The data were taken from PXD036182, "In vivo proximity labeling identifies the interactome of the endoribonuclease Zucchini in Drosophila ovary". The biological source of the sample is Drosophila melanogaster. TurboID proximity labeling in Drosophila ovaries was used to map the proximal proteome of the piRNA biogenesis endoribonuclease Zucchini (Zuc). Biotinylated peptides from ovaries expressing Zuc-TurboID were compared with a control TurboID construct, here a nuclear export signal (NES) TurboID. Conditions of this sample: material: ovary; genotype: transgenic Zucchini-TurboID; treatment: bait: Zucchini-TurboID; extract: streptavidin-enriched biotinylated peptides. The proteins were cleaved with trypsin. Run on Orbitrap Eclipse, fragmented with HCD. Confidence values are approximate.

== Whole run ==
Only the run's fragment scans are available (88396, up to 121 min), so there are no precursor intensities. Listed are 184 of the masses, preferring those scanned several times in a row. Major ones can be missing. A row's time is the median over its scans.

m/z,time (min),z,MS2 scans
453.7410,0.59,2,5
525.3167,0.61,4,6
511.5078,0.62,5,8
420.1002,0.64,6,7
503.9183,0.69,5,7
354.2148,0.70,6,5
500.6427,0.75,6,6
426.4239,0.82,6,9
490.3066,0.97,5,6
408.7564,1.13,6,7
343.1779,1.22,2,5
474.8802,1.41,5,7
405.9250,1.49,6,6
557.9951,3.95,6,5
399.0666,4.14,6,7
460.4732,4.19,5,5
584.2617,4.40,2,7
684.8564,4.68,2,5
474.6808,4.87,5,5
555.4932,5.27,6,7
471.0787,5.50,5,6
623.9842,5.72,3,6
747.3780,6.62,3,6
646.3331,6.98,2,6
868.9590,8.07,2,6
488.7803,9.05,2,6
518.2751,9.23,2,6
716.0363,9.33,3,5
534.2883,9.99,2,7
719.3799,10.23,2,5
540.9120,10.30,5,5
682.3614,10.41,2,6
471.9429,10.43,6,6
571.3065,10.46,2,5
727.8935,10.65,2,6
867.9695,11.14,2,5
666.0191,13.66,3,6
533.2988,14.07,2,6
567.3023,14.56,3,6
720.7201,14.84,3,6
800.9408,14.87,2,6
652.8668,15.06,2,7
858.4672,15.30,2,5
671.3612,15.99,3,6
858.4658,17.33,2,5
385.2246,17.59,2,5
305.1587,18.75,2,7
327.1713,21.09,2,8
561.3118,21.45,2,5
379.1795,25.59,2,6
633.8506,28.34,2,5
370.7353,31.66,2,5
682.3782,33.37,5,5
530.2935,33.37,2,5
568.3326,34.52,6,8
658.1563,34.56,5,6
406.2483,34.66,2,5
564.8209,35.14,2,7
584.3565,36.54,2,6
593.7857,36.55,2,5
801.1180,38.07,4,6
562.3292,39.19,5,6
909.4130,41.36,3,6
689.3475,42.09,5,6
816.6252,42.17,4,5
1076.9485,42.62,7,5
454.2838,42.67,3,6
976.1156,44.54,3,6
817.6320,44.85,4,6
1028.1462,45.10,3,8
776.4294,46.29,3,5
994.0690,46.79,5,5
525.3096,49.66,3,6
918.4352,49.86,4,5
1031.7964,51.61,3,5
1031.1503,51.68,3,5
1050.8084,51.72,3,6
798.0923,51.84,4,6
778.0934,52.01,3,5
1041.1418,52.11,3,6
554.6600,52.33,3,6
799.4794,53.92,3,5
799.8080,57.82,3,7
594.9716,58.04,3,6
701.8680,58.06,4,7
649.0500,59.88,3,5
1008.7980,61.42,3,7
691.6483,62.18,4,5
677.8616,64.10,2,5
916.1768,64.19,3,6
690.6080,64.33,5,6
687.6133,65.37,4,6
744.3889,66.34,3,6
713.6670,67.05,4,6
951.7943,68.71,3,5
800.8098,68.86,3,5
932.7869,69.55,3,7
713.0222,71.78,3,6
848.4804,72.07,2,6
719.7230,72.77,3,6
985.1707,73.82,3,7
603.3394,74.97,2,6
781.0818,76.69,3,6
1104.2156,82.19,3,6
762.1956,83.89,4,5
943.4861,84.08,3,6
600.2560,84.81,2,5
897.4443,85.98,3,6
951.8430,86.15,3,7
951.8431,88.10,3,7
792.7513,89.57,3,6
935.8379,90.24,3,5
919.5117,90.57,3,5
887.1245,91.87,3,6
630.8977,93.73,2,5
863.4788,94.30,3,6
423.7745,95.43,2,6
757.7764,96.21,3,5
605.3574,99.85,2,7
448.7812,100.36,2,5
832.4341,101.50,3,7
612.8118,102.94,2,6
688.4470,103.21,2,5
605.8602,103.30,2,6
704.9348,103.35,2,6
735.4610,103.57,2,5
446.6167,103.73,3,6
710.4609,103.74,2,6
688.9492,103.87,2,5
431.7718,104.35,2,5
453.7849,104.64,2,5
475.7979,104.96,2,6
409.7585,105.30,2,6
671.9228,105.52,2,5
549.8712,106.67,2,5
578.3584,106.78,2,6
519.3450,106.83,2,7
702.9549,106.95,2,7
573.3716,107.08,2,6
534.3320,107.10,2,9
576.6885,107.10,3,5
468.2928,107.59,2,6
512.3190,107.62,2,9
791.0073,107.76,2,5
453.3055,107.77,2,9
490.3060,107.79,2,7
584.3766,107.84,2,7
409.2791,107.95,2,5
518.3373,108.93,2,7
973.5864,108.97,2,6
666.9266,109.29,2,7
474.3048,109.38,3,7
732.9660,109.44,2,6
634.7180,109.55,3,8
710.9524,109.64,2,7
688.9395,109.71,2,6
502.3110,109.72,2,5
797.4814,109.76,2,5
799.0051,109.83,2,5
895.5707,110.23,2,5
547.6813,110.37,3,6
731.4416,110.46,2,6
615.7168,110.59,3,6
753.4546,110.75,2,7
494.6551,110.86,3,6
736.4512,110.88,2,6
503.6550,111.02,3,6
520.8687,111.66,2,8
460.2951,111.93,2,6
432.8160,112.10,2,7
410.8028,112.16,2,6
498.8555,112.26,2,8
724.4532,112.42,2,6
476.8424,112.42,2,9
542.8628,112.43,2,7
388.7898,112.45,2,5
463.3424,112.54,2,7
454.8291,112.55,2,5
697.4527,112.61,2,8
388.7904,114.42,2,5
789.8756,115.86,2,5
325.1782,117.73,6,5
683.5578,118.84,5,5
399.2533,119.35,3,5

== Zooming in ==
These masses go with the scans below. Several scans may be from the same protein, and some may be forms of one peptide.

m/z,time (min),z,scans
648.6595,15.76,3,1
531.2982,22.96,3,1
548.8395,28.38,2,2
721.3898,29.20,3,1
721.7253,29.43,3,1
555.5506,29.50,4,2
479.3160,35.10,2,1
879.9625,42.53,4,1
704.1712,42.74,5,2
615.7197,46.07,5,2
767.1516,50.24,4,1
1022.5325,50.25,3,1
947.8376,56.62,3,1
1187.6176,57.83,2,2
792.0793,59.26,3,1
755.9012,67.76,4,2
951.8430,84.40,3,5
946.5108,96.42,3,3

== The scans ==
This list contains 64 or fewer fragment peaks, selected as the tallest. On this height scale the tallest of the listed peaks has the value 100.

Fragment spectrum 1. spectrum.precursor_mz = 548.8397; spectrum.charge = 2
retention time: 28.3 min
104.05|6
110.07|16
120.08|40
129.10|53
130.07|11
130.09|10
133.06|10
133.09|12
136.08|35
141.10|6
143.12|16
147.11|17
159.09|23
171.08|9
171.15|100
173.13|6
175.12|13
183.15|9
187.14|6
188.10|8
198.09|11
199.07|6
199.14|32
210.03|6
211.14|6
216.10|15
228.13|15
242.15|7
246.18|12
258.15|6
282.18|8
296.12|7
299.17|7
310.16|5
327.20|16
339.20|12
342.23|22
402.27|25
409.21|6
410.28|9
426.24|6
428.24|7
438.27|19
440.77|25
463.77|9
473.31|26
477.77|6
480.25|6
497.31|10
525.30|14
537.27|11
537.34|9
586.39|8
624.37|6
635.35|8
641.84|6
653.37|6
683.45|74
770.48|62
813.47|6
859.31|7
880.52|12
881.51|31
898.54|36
Possible sequences:
1. VVQSPLAGVVK (confidence 99%)
Fragment ions:
  171.15 a2
  683.45 y7
  770.48 y8
  129.10 y1-H2O
  898.54 y9
  199.14 b2
  881.51 y9-NH3
  473.31 y5
  440.77 y9-H2O++
  402.27 y4
  342.23 y7++
  438.27 int PLAGV
  147.11 y1
  327.20 b3
  228.13 int VQ
  216.10 int QS
  880.52 y9-H2O
  339.20 int PLAG
  246.18 y2
  198.09 int QS-H2O
  130.09 y1-NH3
  537.34 int PLAGVV
  183.15 int PL-CO
  188.10 int QS-CO
  282.18 int PLA
  586.39 y6
  242.15 int LAG
  624.37 b6
  426.24 int QSPL
  211.14 int PL

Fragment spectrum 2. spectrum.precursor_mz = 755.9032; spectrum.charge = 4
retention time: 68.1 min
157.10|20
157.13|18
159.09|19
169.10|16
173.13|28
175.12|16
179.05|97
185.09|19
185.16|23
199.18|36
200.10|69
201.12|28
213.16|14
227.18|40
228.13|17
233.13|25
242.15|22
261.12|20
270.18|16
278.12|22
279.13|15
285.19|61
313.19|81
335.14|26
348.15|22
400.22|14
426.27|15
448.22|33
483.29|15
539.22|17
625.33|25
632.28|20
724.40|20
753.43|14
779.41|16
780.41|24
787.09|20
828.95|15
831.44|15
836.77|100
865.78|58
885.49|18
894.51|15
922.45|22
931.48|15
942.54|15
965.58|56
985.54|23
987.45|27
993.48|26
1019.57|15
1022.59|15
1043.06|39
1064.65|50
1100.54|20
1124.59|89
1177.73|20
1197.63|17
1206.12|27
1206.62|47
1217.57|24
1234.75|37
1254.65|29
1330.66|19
Possible sequences:
1. AGAIISPYYDSLLVKVISHASDLQSSASK (confidence 99%)
Fragment ions:
  836.77 y23+++
  1124.59 y21++
  313.19 b4
  200.10 b3
  285.19 a4
  865.78 y24+++
  1206.62 y22++ M+1
  1043.06 y20++
  1254.65 y23++
  1206.12 y22++
  993.48 y10
  1217.57 y12
  985.54 y19++
  242.15 int GAI
  348.15 int SPY
  922.45 y9
  1330.66 y13
  885.49 y17++
  539.22 int PYYD
  779.41 y15++
  426.27 b5
  828.95 y16++

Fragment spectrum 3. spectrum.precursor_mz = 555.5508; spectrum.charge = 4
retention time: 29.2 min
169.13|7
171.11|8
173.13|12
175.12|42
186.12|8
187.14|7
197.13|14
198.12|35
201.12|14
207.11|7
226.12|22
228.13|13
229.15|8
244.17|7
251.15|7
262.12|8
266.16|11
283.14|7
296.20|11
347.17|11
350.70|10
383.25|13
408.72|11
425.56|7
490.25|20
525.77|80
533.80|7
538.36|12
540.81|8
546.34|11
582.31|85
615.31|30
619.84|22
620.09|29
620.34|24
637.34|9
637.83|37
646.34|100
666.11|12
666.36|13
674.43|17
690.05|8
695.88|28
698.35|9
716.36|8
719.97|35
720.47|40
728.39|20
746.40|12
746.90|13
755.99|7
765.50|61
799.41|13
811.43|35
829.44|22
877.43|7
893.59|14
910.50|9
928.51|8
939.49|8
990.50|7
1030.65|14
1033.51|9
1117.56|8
Possible sequences:
1. LSNK[Carbamidomethyl]DITVQIAYARIEGDR (confidence 45%)
2. [Carbamidomethyl]-LSNKDITVQIAYARIEGDR (confidence 15%)
3. LSNKD[Carbamidomethyl]ITVQIAYARIEGDR (confidence 5%)
These differ only in where the modification sits.
Fragment ions (top candidate):
  646.34 y11++
  582.31 y10++
  525.77 y9++
  175.12 y1
  637.83 y11-NH3++
  811.43 b7-H2O
  615.31 b5
  695.88 y12++
  829.44 b7
  490.25 y8++
  728.39 b6
  201.12 b2
  228.13 int VQ
  746.90 y13++ M+1
  799.41 y7-NH3
  173.13 a2
  746.40 y13++
  408.72 y7++
  347.17 y3
  637.34 y11-H2O++
  1033.51 y9-NH3
  910.50 b8-H2O
  928.51 b8

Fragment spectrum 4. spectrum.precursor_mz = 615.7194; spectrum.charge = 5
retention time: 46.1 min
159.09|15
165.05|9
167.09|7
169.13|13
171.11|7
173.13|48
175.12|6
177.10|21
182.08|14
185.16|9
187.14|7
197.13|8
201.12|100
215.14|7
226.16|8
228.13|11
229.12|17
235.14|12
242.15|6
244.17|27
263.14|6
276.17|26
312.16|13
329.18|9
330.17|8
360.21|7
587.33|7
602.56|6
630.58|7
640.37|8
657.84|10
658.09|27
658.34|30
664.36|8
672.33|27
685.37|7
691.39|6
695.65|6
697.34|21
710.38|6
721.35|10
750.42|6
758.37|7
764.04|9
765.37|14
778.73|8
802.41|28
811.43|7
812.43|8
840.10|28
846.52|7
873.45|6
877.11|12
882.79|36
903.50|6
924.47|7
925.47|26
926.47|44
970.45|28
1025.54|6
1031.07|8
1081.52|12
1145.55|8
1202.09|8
Possible sequences:
1. DITVQIAYARIEGDRVVC[Carbamidomethyl]AAYSHELPK (confidence 90%)
Fragment ions:
  201.12 a2
  926.47 y8-H2O
  882.79 y23+++
  840.10 y22+++
  802.41 y21+++
  244.17 y2
  229.12 b2
  312.16 b3-H2O
  329.18 int TVQ
  226.16 y2-H2O
  778.73 y20+++
  330.17 b3
  873.45 y7
  1025.54 precursor+++
  710.38 y6

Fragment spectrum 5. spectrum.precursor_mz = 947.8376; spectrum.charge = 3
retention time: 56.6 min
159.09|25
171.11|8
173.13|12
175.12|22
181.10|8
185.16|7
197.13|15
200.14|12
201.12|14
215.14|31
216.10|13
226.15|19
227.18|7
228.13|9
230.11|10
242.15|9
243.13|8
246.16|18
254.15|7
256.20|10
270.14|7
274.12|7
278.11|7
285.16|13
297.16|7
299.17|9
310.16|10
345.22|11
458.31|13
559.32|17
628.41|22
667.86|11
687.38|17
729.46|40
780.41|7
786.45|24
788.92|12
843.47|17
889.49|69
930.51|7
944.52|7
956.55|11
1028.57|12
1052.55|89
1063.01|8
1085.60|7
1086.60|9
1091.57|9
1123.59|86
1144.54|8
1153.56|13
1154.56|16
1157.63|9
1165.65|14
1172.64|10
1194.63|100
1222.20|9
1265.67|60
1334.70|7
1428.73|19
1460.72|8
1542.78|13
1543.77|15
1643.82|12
Possible sequences:
1. ELPKYGIQVGLTNYAAAYC[Carbamidomethyl]TGLLVAR (confidence 99%)
Fragment ions:
  1194.63 y11
  1052.55 y9
  1123.59 y10
  889.49 y8
  1265.67 y12
  729.46 y7
  215.14 a2
  175.12 y1
  628.41 y6
  1428.73 y13
  226.15 int PK
  246.16 y2
  559.32 int PKYGI
  687.38 int PKYGIQ
  1543.77 y14 M+1
  1542.78 y14
  458.31 y4
  285.16 int QVG
  216.10 int TN
  1643.82 y15
  1028.57 b9
  788.92 b14++
  200.14 int QV-CO
  345.22 y3
  1086.60 b10 M+1
  228.13 int QV
  299.17 int GIQ
  242.15 int IQ
  243.13 b2
  171.11 int GI
  780.41 b14-NH3++
  278.11 int NY
  227.18 int LL
  1085.60 b10

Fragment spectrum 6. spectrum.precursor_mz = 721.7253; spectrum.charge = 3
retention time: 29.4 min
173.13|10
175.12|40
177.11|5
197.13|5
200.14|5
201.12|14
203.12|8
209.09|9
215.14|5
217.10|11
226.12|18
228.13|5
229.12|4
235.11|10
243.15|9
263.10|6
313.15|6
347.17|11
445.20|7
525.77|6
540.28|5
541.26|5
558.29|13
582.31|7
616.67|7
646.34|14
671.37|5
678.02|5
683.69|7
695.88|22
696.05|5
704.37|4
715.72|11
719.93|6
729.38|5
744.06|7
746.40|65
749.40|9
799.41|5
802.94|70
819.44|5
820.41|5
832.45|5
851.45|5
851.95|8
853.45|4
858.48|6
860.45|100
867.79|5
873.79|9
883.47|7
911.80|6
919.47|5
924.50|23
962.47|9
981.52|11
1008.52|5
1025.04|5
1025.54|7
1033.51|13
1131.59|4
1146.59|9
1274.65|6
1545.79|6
Possible sequences:
1. LSNKDITVQIAYARIEGDR with an M+1 precursor (confidence 99%)
Fragment ions:
  860.45 y15++
  802.94 y14++
  746.40 y13++
  175.12 y1
  924.50 y16++
  695.88 y12++
  646.34 y11++
  201.12 b2
  1033.51 y9-NH3
  558.29 b5
  347.17 y3
  981.52 y17++
  715.72 precursor-NH3+++
  235.11 int AY
  173.13 a2
  962.47 y8-NH3
  243.15 int NK
  1146.59 y10-NH3
  851.95 y15-NH3++
  1025.54 y18++ M+1
  683.69 y18+++
  616.67 y16+++
  445.20 int SNKD
  582.31 y10++
  1274.65 y11-NH3
  525.77 y9++
  228.13 int VQ
  197.13 int IT-H2O
  1025.04 y18++
  540.28 b5-H2O
  799.41 y7-NH3
  200.14 int VQ-CO
  541.26 b5-NH3
  851.45 y15-H2O++
  671.37 b6
  215.14 int IT
  229.12 int DI

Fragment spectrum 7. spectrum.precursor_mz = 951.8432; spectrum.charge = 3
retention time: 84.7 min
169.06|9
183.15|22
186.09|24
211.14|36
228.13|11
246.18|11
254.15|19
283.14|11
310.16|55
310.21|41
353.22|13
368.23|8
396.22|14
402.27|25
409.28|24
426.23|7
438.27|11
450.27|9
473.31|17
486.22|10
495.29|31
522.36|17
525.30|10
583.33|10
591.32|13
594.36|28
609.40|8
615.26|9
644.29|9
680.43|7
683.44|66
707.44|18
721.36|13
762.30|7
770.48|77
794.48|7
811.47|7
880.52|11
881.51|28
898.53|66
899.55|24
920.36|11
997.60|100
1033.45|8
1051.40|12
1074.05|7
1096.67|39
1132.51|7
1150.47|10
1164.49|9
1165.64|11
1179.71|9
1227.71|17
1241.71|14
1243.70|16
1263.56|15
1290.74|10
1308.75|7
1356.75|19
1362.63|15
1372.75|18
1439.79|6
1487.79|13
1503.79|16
Possible sequences:
1. GQPLVVLSAM[Oxidation]K[Biotin]MEMVVQSPLAGVVK (confidence 45%)
2. GQPLVVLSAMK[Biotin]M[Oxidation]EMVVQSPLAGVVK (confidence 30%)
3. GQPLVVLSAMK[Biotin]MEM[Oxidation]VVQSPLAGVVK (confidence 15%)
These differ only in where the modification sits.
Fragment ions (top candidate):
  997.60 y10
  770.48 y8
  683.44 y7
  898.53 y9
  310.21 int PLV
  1096.67 y11
  211.14 int PL
  495.29 b5
  594.36 b6
  881.51 y9-NH3
  402.27 y4
  409.28 int PLVV
  186.09 b2
  183.15 int PL-CO
  1356.75 y13
  707.44 b7
  473.31 y5
  1227.71 y12
  522.36 int PLVVL
  396.22 b4
  1487.79 y14
  438.27 int QPLV
  246.18 y2
  880.52 y9-H2O
  283.14 b3
  228.13 int VQ
  486.22 int K[Biotin]M
  615.26 int K[Biotin]ME
  169.06 b2-NH3
  609.40 int PLVVLS
  368.23 a4
  794.48 b8
  426.23 int QSPL
  762.30 int M[Oxidation]K[Biotin]ME
  1074.05 y18++

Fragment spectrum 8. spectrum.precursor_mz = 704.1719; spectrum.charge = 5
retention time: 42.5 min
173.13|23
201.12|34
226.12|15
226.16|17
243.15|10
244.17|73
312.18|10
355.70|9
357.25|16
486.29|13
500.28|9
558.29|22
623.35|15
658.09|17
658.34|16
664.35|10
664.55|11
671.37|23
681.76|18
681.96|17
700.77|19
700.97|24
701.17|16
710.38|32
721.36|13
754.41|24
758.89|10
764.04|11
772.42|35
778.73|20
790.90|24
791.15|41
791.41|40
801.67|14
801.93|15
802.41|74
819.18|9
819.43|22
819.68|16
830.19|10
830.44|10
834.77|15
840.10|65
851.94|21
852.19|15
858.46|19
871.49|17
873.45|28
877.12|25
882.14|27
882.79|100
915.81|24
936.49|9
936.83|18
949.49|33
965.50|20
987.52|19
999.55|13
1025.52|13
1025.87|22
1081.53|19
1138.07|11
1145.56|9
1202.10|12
Relative to scan 4, this peptide measures about 442.26 Da heavier. Recurring here: scan 4's y2, y6, y7, y20+++, y21+++, y22+++ and y23+++. Moved by the same mass: scan 4's b2 to 671.37 (b6 here), b3 to 772.42 (b7 here).
Possible sequences:
1. LSNKDITVQIAYARIEGDRVVC[Carbamidomethyl]AAYSHELPK (confidence 99%)
Fragment ions:
  882.79 y23+++
  802.41 y21+++
  244.17 y2
  840.10 y22+++
  772.42 b7
  201.12 b2
  949.49 y25+++
  710.38 y6
  873.45 y7
  882.14 b24+++
  700.97 precursor-NH3^5 M+1
  754.41 b7-H2O
  915.81 y24+++
  671.37 b6
  173.13 a2
  558.29 b5
  965.50 b26+++
  778.73 y20+++
  858.46 b23+++
  700.77 precursor-NH3^5
  936.83 b25+++ M+1
  871.49 b8
  226.16 y2-H2O
  357.25 y3
  701.17 precursor-NH3^5 M+2
  623.35 y5
  834.77 b22+++
  999.55 b9
  486.29 y4
  243.15 int NK
  312.18 y5++
  355.70 y6++
  936.49 b25+++
  500.28 b9++

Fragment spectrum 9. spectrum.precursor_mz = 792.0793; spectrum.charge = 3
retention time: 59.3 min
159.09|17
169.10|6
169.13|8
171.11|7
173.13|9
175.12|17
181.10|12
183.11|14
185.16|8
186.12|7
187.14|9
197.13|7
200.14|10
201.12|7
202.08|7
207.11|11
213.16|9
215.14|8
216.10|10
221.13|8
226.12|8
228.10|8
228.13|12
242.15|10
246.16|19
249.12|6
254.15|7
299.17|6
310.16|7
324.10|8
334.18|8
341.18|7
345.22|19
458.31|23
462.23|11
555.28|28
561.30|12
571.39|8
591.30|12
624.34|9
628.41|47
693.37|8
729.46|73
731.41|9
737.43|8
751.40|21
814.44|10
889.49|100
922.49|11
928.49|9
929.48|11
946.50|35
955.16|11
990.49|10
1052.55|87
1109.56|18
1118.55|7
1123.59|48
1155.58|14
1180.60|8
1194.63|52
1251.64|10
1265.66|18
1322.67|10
Compared with scan 5, this peptide measures about 467.27 Da lighter. Shared peaks include that scan's y4, y6, y7, y8, y9, y10, y11 and y12. Shifted by that mass: scan 5's b9 to 561.30 (b5 here).
Possible sequences:
1. YGIQVGLTNYAAAYC[Carbamidomethyl]TGLLVAR (confidence 99%)
Fragment ions:
  889.49 y8
  1052.55 y9
  729.46 y7
  1194.63 y11
  1123.59 y10
  628.41 y6
  946.50 b9
  458.31 y4
  246.16 y2
  345.22 y3
  1109.56 b10
  1265.66 y12
  175.12 y1
  561.30 b5
  228.13 int QV
  462.23 b4
  929.48 b9-NH3
  200.14 int QV-CO
  1322.67 b13
  216.10 int TN
  242.15 int IQ
  814.44 b8-H2O
  1251.64 b12
  731.41 b7
  213.16 int LV
  187.14 int LT-CO
  928.49 b9-H2O
  571.39 y5
  334.18 b3
  215.14 int LT
  185.16 int LV-CO
  1180.60 b11
  324.10 int YC[Carbamidomethyl]
  171.11 int GI
  197.13 int LT-H2O
  299.17 int GIQ

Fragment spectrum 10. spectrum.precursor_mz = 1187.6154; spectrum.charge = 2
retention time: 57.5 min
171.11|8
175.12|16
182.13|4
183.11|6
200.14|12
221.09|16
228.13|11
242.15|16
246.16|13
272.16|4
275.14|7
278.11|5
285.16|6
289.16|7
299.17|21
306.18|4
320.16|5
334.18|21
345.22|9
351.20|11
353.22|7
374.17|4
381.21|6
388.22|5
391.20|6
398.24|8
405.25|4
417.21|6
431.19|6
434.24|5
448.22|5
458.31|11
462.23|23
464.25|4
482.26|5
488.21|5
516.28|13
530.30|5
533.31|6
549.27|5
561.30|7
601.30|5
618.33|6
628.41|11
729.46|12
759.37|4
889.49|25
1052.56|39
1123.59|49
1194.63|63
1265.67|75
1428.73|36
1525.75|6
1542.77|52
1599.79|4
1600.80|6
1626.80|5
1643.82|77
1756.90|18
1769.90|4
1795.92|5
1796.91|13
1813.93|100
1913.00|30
Same neutral mass as scan 9, in a different charge state, but 2 min earlier. Shared peaks include that scan's y4, y6, y7, y8, y9, y10, y11 and y12.
Possible sequences:
1. YGIQVGLTNYAAAYC[Carbamidomethyl]TGLLVAR (confidence 99%)
Fragment ions:
  1813.93 y17
  1643.82 y15
  1265.67 y12
  1194.63 y11
  1542.77 y14
  1123.59 y10
  1052.56 y9
  1428.73 y13
  1913.00 y18
  889.49 y8
  462.23 b4
  299.17 int GIQ
  334.18 b3
  1756.90 y16
  221.09 b2
  242.15 int IQ
  175.12 y1
  246.16 y2
  1796.91 y17-NH3
  729.46 y7
  200.14 int QV-CO
  628.41 y6
  228.13 int QV
  458.31 y4
  345.22 y3
  398.24 int GIQV
  171.11 int GI
  561.30 b5
  1525.75 y14-NH3
  533.31 a5
  285.16 int QVG
  618.33 b6
  1626.80 y15-NH3
  278.11 int NY
  601.30 b6-NH3
  1795.92 y17-H2O
  434.24 a4
  306.18 a3
  272.16 int GLT

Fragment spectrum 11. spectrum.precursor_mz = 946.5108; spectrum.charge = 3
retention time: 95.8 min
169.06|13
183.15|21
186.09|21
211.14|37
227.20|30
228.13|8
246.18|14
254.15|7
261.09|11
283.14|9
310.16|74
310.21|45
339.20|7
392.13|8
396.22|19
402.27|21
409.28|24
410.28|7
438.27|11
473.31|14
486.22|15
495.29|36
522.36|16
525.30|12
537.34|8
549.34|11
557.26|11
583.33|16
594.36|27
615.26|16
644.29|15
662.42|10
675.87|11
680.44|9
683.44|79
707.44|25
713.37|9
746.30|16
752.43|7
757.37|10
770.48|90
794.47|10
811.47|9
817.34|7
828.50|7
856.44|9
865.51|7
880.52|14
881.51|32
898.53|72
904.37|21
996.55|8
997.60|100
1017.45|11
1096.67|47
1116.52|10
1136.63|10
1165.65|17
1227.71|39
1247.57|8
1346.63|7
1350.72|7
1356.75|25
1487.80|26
Compared with scan 1, this peptide measures about 1740.85 Da heavier. Recurring here: that scan's y2, y4, y5, y7, y8 and y9.
Possible sequences:
1. GQPLVVLSAMK[Biotin]MEMVVQSPLAGVVK (confidence 90%)
Fragment ions:
  997.60 y10
  770.48 y8
  683.44 y7
  898.53 y9
  1096.67 y11
  310.21 int PLV
  1227.71 y12
  211.14 int PL
  495.29 b5
  881.51 y9-NH3
  594.36 b6
  1487.80 y14
  707.44 b7
  1356.75 y13
  409.28 int PLVV
  402.27 y4
  183.15 int PL-CO
  186.09 b2
  396.22 b4
  522.36 int PLVVL
  615.26 int K[Biotin]ME
  746.30 int MK[Biotin]ME
  644.29 int SAMK[Biotin]
  486.22 int MK[Biotin]
  246.18 y2
  473.31 y5
  880.52 y9-H2O
  169.06 b2-NH3
  261.09 int ME
  438.27 int QPLV
  675.87 b11++
  557.26 int AMK[Biotin]
  794.47 b8
  283.14 b3
  228.13 int VQ
  392.13 int MEM
  996.55 b10
  537.34 int PLAGVV
  1350.72 b11
  339.20 int QPL
  865.51 b9

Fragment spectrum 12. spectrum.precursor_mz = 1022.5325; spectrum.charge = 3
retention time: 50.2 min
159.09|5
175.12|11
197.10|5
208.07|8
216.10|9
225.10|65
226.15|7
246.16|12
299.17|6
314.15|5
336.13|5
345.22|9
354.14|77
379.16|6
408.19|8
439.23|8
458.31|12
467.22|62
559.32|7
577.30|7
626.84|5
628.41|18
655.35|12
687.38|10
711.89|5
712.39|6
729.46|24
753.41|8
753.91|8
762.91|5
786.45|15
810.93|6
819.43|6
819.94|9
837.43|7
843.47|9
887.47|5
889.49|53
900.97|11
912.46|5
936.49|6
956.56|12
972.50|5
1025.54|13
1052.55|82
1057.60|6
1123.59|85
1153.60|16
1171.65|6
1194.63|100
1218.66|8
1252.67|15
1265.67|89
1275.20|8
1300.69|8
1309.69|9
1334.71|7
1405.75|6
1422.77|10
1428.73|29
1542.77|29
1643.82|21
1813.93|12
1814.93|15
Compared with scan 5, this peptide measures about 224.08 Da heavier. Shared peaks include scan 5's y8, y9, y10, y11, y12, y13, y14 and y15. Shifted by that mass, divided by the ion's charge: scan 5's b2 to 467.22 (b4 here), b9 to 1252.67 (b11 here), b10 to 1309.69 (b12 here), b14++ to 900.97 (b16++ here).
Possible sequences:
1. SHELPKYGIQVGLTNYAAAYC[Carbamidomethyl]TGLLVAR (confidence 99%)
Fragment ions:
  1194.63 y11
  1265.67 y12
  1123.59 y10
  1052.55 y9
  354.14 b3
  225.10 b2
  467.22 b4
  889.49 y8
  1542.77 y14
  1428.73 y13
  729.46 y7
  1643.82 y15
  628.41 y6
  1153.60 b10
  1814.93 y17 M+1
  1252.67 b11
  1025.54 b9
  458.31 y4
  1813.93 y17
  246.16 y2
  655.35 b12++
  900.97 b16++
  175.12 y1
  1422.77 b13
  687.38 int PKYGIQ
  345.22 y3
  216.10 int TN
  1309.69 b12
  819.94 b15++ M+1
  439.23 a4
  753.91 b14-H2O++ M+1
  753.41 b14-H2O++
  559.32 int PKYGI
  226.15 int PK
  837.43 b7-H2O
  577.30 b10++
  712.39 b13++ M+1
  299.17 int GIQ
  810.93 b15-NH3++
  819.43 b15++
  379.16 int TNY
  936.49 b17++
  1405.75 b13-NH3
  711.89 b13++
  336.13 b3-H2O
  626.84 b11++
  197.10 a2
  912.46 b8

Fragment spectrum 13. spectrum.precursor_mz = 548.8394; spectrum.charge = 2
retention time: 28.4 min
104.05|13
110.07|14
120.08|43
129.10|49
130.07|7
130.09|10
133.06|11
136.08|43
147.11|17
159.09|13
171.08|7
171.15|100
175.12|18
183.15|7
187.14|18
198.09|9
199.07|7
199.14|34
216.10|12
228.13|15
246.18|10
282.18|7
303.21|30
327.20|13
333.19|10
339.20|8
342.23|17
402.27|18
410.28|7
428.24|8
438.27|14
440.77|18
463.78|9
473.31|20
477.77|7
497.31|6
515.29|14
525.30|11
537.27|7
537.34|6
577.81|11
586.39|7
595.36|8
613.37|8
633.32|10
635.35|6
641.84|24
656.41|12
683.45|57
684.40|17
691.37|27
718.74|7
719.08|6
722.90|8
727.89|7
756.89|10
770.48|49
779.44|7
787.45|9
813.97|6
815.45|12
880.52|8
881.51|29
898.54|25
The same precursor as scan 1 and at about the same time. Recurring here: that scan's y2, y4, y5, y6, y7, y7++, y8 and y9.
Possible sequences:
1. VVQSPLAGVVK (confidence 99%)
Fragment ions:
  171.15 a2
  683.45 y7
  770.48 y8
  129.10 y1-H2O
  199.14 b2
  881.51 y9-NH3
  898.54 y9
  473.31 y5
  440.77 y9-H2O++
  402.27 y4
  147.11 y1
  342.23 y7++
  228.13 int VQ
  438.27 int PLAGV
  327.20 b3
  216.10 int QS
  246.18 y2
  130.09 y1-NH3
  198.09 int QS-H2O
  880.52 y9-H2O
  339.20 int PLAG
  586.39 y6
  282.18 int PLA
  537.34 int PLAGVV

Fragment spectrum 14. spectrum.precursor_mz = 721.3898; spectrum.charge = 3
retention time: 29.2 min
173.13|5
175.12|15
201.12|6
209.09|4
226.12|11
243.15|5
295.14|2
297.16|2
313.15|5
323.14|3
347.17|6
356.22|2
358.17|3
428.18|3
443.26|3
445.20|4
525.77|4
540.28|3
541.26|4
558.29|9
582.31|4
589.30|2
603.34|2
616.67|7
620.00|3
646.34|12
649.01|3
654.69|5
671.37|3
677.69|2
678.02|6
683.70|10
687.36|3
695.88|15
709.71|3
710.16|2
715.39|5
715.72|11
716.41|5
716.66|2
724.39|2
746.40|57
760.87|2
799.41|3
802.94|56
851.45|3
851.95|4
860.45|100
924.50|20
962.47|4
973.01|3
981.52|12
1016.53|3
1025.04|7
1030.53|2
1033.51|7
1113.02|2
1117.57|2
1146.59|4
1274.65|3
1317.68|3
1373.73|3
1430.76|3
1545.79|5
Against scan 8, this peptide measures about 1354.68 Da lighter. The peaks in common include that scan's b2, b5 and b6.
Possible sequences:
1. LSNKDITVQIAYARIEGDR (confidence 99%)
Fragment ions:
  860.45 y15++
  746.40 y13++
  802.94 y14++
  924.50 y16++
  175.12 y1
  695.88 y12++
  981.52 y17++
  646.34 y11++
  715.72 precursor-NH3+++
  683.70 y18+++
  558.29 b5
  1033.51 y9-NH3
  616.67 y16+++
  1025.04 y18++
  347.17 y3
  201.12 b2
  173.13 a2
  243.15 int NK
  654.69 y17+++
  715.39 precursor-H2O+++
  962.47 y8-NH3
  851.95 y15-NH3++
  525.77 y9++
  541.26 b5-NH3
  1146.59 y10-NH3
  445.20 int SNKD
  582.31 y10++
  540.28 b5-H2O
  358.17 int NKD
  687.36 y12-NH3++
  1274.65 y11-NH3
  671.37 b6
  799.41 y7-NH3
  973.01 y17-NH3++
  851.45 y15-H2O++
  1016.53 y18-NH3++
  443.26 b4
  297.16 b3-H2O
  589.30 y5

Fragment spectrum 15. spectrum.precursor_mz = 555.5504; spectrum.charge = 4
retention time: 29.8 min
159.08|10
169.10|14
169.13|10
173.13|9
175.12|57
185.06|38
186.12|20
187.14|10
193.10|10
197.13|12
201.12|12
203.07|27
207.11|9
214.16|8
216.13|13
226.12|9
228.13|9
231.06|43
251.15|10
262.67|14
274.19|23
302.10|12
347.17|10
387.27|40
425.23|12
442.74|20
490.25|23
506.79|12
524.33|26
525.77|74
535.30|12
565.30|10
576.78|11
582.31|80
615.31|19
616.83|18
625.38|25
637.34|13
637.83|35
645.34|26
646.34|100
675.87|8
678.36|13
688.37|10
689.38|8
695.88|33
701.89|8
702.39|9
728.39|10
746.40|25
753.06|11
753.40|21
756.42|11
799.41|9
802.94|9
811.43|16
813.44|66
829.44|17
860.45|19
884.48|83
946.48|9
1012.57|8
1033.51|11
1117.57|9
Compared with scan 14, the neutral mass is about 57.02 Da heavier. Shared peaks include scan 14's y3, y9++, y10++, y11++, y12++, y13++, y14++ and y15++. Moved by the same mass: scan 14's b5 to 615.31, b6 to 728.39.
Possible sequences:
1. LSNK[Carbamidomethyl]DITVQIAYARIEGDR (confidence 60%)
2. [Carbamidomethyl]-LSNKDITVQIAYARIEGDR (confidence 5%)
These differ only in where the modification sits.
Fragment ions (top candidate):
  646.34 y11++
  582.31 y10++
  525.77 y9++
  175.12 y1
  637.83 y11-NH3++
  695.88 y12++
  746.40 y13++
  490.25 y8++
  615.31 b5
  860.45 y15++
  829.44 b7
  811.43 b7-H2O
  637.34 y11-H2O++
  302.10 int EGD
  201.12 b2
  1033.51 y9-NH3
  728.39 b6
  347.17 y3
  802.94 y14++
  173.13 a2
  228.13 int VQ
  702.39 b12++
  799.41 y7-NH3

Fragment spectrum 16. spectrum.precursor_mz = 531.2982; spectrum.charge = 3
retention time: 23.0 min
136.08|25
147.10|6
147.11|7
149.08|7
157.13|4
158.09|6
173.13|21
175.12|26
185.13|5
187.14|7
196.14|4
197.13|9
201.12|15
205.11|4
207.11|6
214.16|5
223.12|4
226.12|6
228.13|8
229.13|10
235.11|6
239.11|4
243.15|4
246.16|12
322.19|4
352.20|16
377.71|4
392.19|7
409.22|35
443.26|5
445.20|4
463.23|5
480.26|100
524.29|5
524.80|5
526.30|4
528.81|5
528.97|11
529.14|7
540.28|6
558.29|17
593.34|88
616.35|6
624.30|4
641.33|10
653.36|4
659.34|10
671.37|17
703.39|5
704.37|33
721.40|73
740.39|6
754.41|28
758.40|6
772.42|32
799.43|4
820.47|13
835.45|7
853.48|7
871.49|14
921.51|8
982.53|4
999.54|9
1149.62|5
Compared with scan 14, this peptide measures about 570.27 Da lighter. Recurring here: that scan's b2, b4, b5, b6 and y1.
Possible sequences:
1. LSNKDITVQIAYAR (confidence 99%)
Fragment ions:
  480.26 y4
  593.34 y5
  721.40 y6
  409.22 y3
  704.37 y6-NH3
  772.42 b7
  754.41 b7-H2O
  175.12 y1
  136.08 Y immonium
  173.13 a2
  558.29 b5
  671.37 b6
  201.12 b2
  871.49 b8
  820.47 y7
  246.16 y2
  229.13 y2-NH3
  999.54 b9
  228.13 int VQ
  921.51 y8
  392.19 y3-NH3
  853.48 b8-H2O
  235.11 int AY
  207.11 int AY-CO
  158.09 y1-NH3
  540.28 b5-H2O
  1149.62 y10
  443.26 b4
  463.23 y4-NH3
  185.13 int IA
  445.20 int SNKD
  243.15 int NK
  377.71 b7-H2O++
  653.36 b6-H2O
  157.13 int IA-CO

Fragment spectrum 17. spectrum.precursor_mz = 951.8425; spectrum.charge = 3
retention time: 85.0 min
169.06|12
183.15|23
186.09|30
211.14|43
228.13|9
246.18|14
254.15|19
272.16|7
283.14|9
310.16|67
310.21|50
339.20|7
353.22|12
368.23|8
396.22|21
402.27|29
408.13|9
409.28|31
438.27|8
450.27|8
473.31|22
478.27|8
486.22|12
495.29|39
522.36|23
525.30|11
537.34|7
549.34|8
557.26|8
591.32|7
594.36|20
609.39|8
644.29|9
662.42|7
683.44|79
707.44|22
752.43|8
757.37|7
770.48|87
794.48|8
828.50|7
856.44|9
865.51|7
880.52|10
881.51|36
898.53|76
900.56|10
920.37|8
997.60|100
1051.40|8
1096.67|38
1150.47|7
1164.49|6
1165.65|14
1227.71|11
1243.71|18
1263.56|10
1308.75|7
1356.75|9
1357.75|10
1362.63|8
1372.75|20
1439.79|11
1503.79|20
Against scan 11, the neutral mass is about 16.00 Da heavier. Recurring here: that scan's y2, y4, y5, y7, y8, y9, y10 and y11. Shifted by that mass: scan 11's y12 to 1243.71, y13 to 1372.75, y14 to 1503.79.
Possible sequences:
1. GQPLVVLSAMK[Biotin]MEM[Oxidation]VVQSPLAGVVK (confidence 80%)
2. GQPLVVLSAMK[Biotin]M[Oxidation]EMVVQSPLAGVVK (confidence 5%)
These differ only in where the modification sits.
Fragment ions (top candidate):
  997.60 y10
  770.48 y8
  683.44 y7
  898.53 y9
  310.21 int PLV
  211.14 int PL
  495.29 b5
  1096.67 y11
  881.51 y9-NH3
  409.28 int PLVV
  186.09 b2
  402.27 y4
  522.36 int PLVVL
  183.15 int PL-CO
  707.44 b7
  473.31 y5
  396.22 b4
  594.36 b6
  1372.75 y13
  1503.79 y14
  254.15 int LSA-H2O
  1243.71 y12
  246.18 y2
  169.06 b2-NH3
  486.22 int MK[Biotin]
  1439.79 y14-CH4SO
  880.52 y9-H2O
  283.14 b3
  644.29 int SAMK[Biotin]
  408.13 int MEM[Oxidation]
  228.13 int VQ
  794.48 b8
  557.26 int AMK[Biotin]
  438.27 int QPLV
  478.27 b5-NH3
  609.39 int PLVVLS
  368.23 a4
  865.51 b9
  537.34 int PLAGVV
  339.20 int QPL
  1308.75 y13-CH4SO
  272.16 int LSA

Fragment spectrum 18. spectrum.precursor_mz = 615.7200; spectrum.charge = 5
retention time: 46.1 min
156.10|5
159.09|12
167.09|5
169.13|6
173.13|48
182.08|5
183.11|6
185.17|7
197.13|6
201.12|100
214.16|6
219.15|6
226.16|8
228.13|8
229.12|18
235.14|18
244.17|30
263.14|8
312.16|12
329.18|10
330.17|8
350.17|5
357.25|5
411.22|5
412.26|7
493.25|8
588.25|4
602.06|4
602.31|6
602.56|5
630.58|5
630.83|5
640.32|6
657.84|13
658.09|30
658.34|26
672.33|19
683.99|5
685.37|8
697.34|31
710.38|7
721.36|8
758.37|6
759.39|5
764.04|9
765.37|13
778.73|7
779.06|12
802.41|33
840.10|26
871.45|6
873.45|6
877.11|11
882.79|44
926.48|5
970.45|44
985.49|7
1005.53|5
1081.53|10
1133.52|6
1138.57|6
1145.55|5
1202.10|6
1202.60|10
Same precursor as scan 4 and at about the same time. Recurring here: scan 4's b3, y2, y6, y7, y20+++, y21+++, y22+++ and y23+++.
Possible sequences:
1. DITVQIAYARIEGDRVVC[Carbamidomethyl]AAYSHELPK (confidence 90%)
Fragment ions:
  201.12 a2
  882.79 y23+++
  802.41 y21+++
  244.17 y2
  840.10 y22+++
  229.12 b2
  779.06 y20+++ M+1
  312.16 b3-H2O
  329.18 int TVQ
  226.16 y2-H2O
  330.17 b3
  412.26 int VQIA
  710.38 y6
  778.73 y20+++
  873.45 y7
  357.25 y3
  926.48 y8-H2O
  411.22 b4-H2O

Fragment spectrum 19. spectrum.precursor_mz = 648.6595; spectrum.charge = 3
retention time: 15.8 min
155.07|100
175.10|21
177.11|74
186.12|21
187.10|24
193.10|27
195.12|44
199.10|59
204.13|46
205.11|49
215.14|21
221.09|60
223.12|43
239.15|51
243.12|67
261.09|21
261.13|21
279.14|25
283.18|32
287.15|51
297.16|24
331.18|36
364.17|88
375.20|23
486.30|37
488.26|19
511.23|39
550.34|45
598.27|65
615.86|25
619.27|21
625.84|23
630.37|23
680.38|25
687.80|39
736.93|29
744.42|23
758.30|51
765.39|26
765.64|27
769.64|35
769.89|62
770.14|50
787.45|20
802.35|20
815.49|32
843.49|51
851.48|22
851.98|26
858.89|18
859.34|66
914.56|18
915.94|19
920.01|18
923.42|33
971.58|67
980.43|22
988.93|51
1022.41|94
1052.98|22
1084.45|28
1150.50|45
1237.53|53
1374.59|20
Possible sequences:
1. IEGDRVVC[Carbamidomethyl]AAYSHELPK (confidence 60%)
Fragment ions:
  486.30 y4
  765.39 y13++
  215.14 a2
  915.94 y16++

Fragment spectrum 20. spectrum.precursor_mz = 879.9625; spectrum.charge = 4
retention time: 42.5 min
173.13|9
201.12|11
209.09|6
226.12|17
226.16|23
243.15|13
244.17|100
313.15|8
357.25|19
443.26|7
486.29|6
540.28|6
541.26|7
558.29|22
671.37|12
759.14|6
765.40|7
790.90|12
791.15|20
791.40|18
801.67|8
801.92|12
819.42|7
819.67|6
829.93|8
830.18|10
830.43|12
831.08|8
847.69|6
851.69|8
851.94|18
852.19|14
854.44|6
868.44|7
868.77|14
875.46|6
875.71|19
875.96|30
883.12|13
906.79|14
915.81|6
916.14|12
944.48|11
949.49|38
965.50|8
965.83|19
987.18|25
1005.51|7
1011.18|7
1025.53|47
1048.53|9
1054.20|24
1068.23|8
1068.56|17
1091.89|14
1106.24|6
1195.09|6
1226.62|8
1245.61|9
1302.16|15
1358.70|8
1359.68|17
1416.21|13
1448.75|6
The same neutral mass as scan 8, in a different charge state and at about the same time. Recurring here: scan 8's b5, b6, b26+++, y2, y3, y4, y24+++ and y25+++.
Possible sequences:
1. LSNKDITVQIAYARIEGDRVVC[Carbamidomethyl]AAYSHELPK (confidence 90%)
Fragment ions:
  244.17 y2
  1025.53 y27+++
  949.49 y25+++
  875.96 precursor-NH3++++ M+1
  987.18 y26+++
  1054.20 b28+++
  226.16 y2-H2O
  558.29 b5
  357.25 y3
  875.71 precursor-NH3++++
  965.83 b26+++ M+1
  851.94 y30++++ M+1
  1068.56 y28+++ M+1
  1091.89 b29+++
  852.19 y30++++ M+2
  243.15 int NK
  830.43 y29++++ M+2
  671.37 b6
  916.14 y24+++ M+1
  944.48 y8
  201.12 b2
  830.18 y29++++ M+1
  173.13 a2
  1068.23 y28+++
  965.50 b26+++
  851.69 y30++++
  829.93 y29++++
  1011.18 b27+++
  541.26 b5-NH3
  443.26 b4
  765.40 y13++
  875.46 precursor-H2O++++
  486.29 y4
  540.28 b5-H2O
  915.81 y24+++
  1106.24 y29+++

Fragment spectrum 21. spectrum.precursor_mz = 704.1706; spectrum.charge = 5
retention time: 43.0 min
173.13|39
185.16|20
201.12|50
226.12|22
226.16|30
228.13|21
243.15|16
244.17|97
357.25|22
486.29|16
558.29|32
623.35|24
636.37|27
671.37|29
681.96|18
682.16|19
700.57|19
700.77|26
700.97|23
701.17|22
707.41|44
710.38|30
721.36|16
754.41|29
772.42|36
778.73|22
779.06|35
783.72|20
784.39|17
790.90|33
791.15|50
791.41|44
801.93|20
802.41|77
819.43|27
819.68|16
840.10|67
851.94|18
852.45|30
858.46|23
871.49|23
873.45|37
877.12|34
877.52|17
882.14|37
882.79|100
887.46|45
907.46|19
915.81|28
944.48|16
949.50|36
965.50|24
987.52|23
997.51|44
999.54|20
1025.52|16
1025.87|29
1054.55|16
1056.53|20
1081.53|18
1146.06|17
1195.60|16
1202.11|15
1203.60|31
Same neutral mass as scan 20, at another charge and at about the same time. Recurring here: that scan's b6, b26+++, y2, y3, y4, y8, y24+++ and y25+++.
Possible sequences:
1. LSNKDITVQIAYARIEGDRVVC[Carbamidomethyl]AAYSHELPK (confidence 99%)
Fragment ions:
  882.79 y23+++
  244.17 y2
  802.41 y21+++
  840.10 y22+++
  201.12 b2
  997.51 y9-H2O
  173.13 a2
  882.14 b24+++
  873.45 y7
  949.50 y25+++
  772.42 b7
  779.06 y20+++ M+1
  558.29 b5
  710.38 y6
  226.16 y2-H2O
  754.41 b7-H2O
  671.37 b6
  915.81 y24+++
  700.77 precursor-NH3^5
  623.35 y5
  965.50 b26+++
  871.49 b8
  858.46 b23+++
  700.97 precursor-NH3^5 M+1
  357.25 y3
  701.17 precursor-NH3^5 M+2
  778.73 y20+++
  228.13 int VQ
  999.54 b9
  700.57 precursor-H2O^5
  944.48 y8
  243.15 int NK
  486.29 y4

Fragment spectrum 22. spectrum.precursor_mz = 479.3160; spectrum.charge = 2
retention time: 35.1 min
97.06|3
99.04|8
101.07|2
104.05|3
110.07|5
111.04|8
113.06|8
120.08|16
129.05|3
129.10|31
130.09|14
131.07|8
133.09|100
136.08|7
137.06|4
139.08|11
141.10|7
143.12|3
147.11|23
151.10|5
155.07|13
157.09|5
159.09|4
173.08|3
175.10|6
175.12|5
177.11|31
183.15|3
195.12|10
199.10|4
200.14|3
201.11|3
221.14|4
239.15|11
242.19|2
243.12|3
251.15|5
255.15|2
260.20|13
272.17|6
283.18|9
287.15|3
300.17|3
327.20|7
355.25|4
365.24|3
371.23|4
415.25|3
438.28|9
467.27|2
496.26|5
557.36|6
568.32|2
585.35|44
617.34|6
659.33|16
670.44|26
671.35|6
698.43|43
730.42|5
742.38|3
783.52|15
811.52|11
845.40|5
Possible sequences:
1. RLPAFIIK (confidence 95%)
Fragment ions:
  585.35 b5
  698.43 b6
  129.10 y1-H2O
  670.44 a6
  147.11 y1
  120.08 F immonium
  783.52 a7
  130.09 y1-NH3
  260.20 y2
  811.52 b7
  438.28 b4
  557.36 a5
  242.19 y2-H2O
  568.32 b5-NH3

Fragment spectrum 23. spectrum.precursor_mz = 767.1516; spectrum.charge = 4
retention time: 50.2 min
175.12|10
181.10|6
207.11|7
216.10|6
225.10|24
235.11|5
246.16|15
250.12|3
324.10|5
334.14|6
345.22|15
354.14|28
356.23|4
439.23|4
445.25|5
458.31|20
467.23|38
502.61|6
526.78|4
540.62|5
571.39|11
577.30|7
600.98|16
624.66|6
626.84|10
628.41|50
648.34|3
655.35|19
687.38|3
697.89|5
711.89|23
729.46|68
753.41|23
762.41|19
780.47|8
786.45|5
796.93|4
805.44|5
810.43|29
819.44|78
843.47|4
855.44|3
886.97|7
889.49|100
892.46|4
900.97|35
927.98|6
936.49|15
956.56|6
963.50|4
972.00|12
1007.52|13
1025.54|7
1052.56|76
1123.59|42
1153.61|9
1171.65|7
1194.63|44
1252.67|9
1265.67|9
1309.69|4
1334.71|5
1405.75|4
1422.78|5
Same neutral mass as scan 12, in a different charge state and at about the same time. Recurring here: that scan's y4, y6, y7, y8, y9, y10, y11 and y12.
Possible sequences:
1. SHELPKYGIQVGLTNYAAAYC[Carbamidomethyl]TGLLVAR (confidence 99%)
Fragment ions:
  889.49 y8
  819.44 b15++
  1052.56 y9
  729.46 y7
  628.41 y6
  1194.63 y11
  1123.59 y10
  467.23 b4
  900.97 b16++
  810.43 b15-H2O++
  354.14 b3
  225.10 b2
  711.89 b13++
  753.41 b14-H2O++
  458.31 y4
  655.35 b12++
  762.41 b14++
  600.98 b16+++
  345.22 y3
  246.16 y2
  936.49 b17++
  1007.52 b19++
  972.00 b18++
  571.39 y5
  175.12 y1
  626.84 b11++
  1153.61 b10
  1252.67 b11
  1265.67 y12
  207.11 int YA-CO
  1025.54 b9
  577.30 b10++
  624.66 b17+++
  216.10 int TN
  927.98 b17-NH3++
  1422.78 b13
  235.11 int YA
  324.10 int YC[Carbamidomethyl]
  445.25 y8++
  526.78 y9++
  1309.69 b12
  1405.75 b13-NH3
  963.50 b18-NH3++
  439.23 a4
  356.23 y7-H2O++
  648.34 b18+++
  855.44 b7
  687.38 int PKYGIQ

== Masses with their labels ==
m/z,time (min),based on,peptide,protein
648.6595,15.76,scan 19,IEGDRVVC[Carbamidomethyl]AAYSHELPK (uncertain),"RpL5, if the peptide is right"
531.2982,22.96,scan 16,LSNKDITVQIAYAR,RpL5
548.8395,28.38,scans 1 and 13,VVQSPLAGVVK,Pcb
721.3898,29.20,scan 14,LSNKDITVQIAYARIEGDR,RpL5
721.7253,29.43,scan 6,LSNKDITVQIAYARIEGDR with an M+1 precursor,RpL5
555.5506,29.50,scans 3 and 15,LSNK[Carbamidomethyl]DITVQIAYARIEGDR (uncertain),"RpL5, if the peptide is right"
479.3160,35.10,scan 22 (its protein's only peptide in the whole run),RLPAFIIK,Pdhb (rests on one peptide)
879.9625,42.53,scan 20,LSNKDITVQIAYARIEGDRVVC[Carbamidomethyl]AAYSHELPK,RpL5
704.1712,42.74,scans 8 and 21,LSNKDITVQIAYARIEGDRVVC[Carbamidomethyl]AAYSHELPK,RpL5
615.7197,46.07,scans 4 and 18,DITVQIAYARIEGDRVVC[Carbamidomethyl]AAYSHELPK,RpL5
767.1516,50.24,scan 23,SHELPKYGIQVGLTNYAAAYC[Carbamidomethyl]TGLLVAR,RpL5
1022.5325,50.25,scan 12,SHELPKYGIQVGLTNYAAAYC[Carbamidomethyl]TGLLVAR,RpL5
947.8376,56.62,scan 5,ELPKYGIQVGLTNYAAAYC[Carbamidomethyl]TGLLVAR,RpL5
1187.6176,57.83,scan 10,YGIQVGLTNYAAAYC[Carbamidomethyl]TGLLVAR,RpL5
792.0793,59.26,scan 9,YGIQVGLTNYAAAYC[Carbamidomethyl]TGLLVAR,RpL5
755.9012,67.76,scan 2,AGAIISPYYDSLLVKVISHASDLQSSASK,Pcb
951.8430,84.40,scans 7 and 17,GQPLVVLSAMK[Biotin]MEM[Oxidation]VVQSPLAGVVK (site uncertain),Pcb
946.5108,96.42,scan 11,GQPLVVLSAMK[Biotin]MEMVVQSPLAGVVK,Pcb

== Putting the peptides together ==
- Scans 1, 2, 7, 11, 13 and 17: 3 peptides of Pyruvate carboxylase (Pcb, Q0E9E2). These scans cover residues 416-444 and 1153-1177 of its 1197 residues.
- Scans 4, 5, 6, 8, 9, 10, 12, 14, 16, 18, 20, 21 and 23: 7 peptides of Large ribosomal subunit protein uL18 (RpL5, Q9W5R8). These scans cover residues 55-107 of its 299 residues. Scans 3, 15 and 19 may belong here too.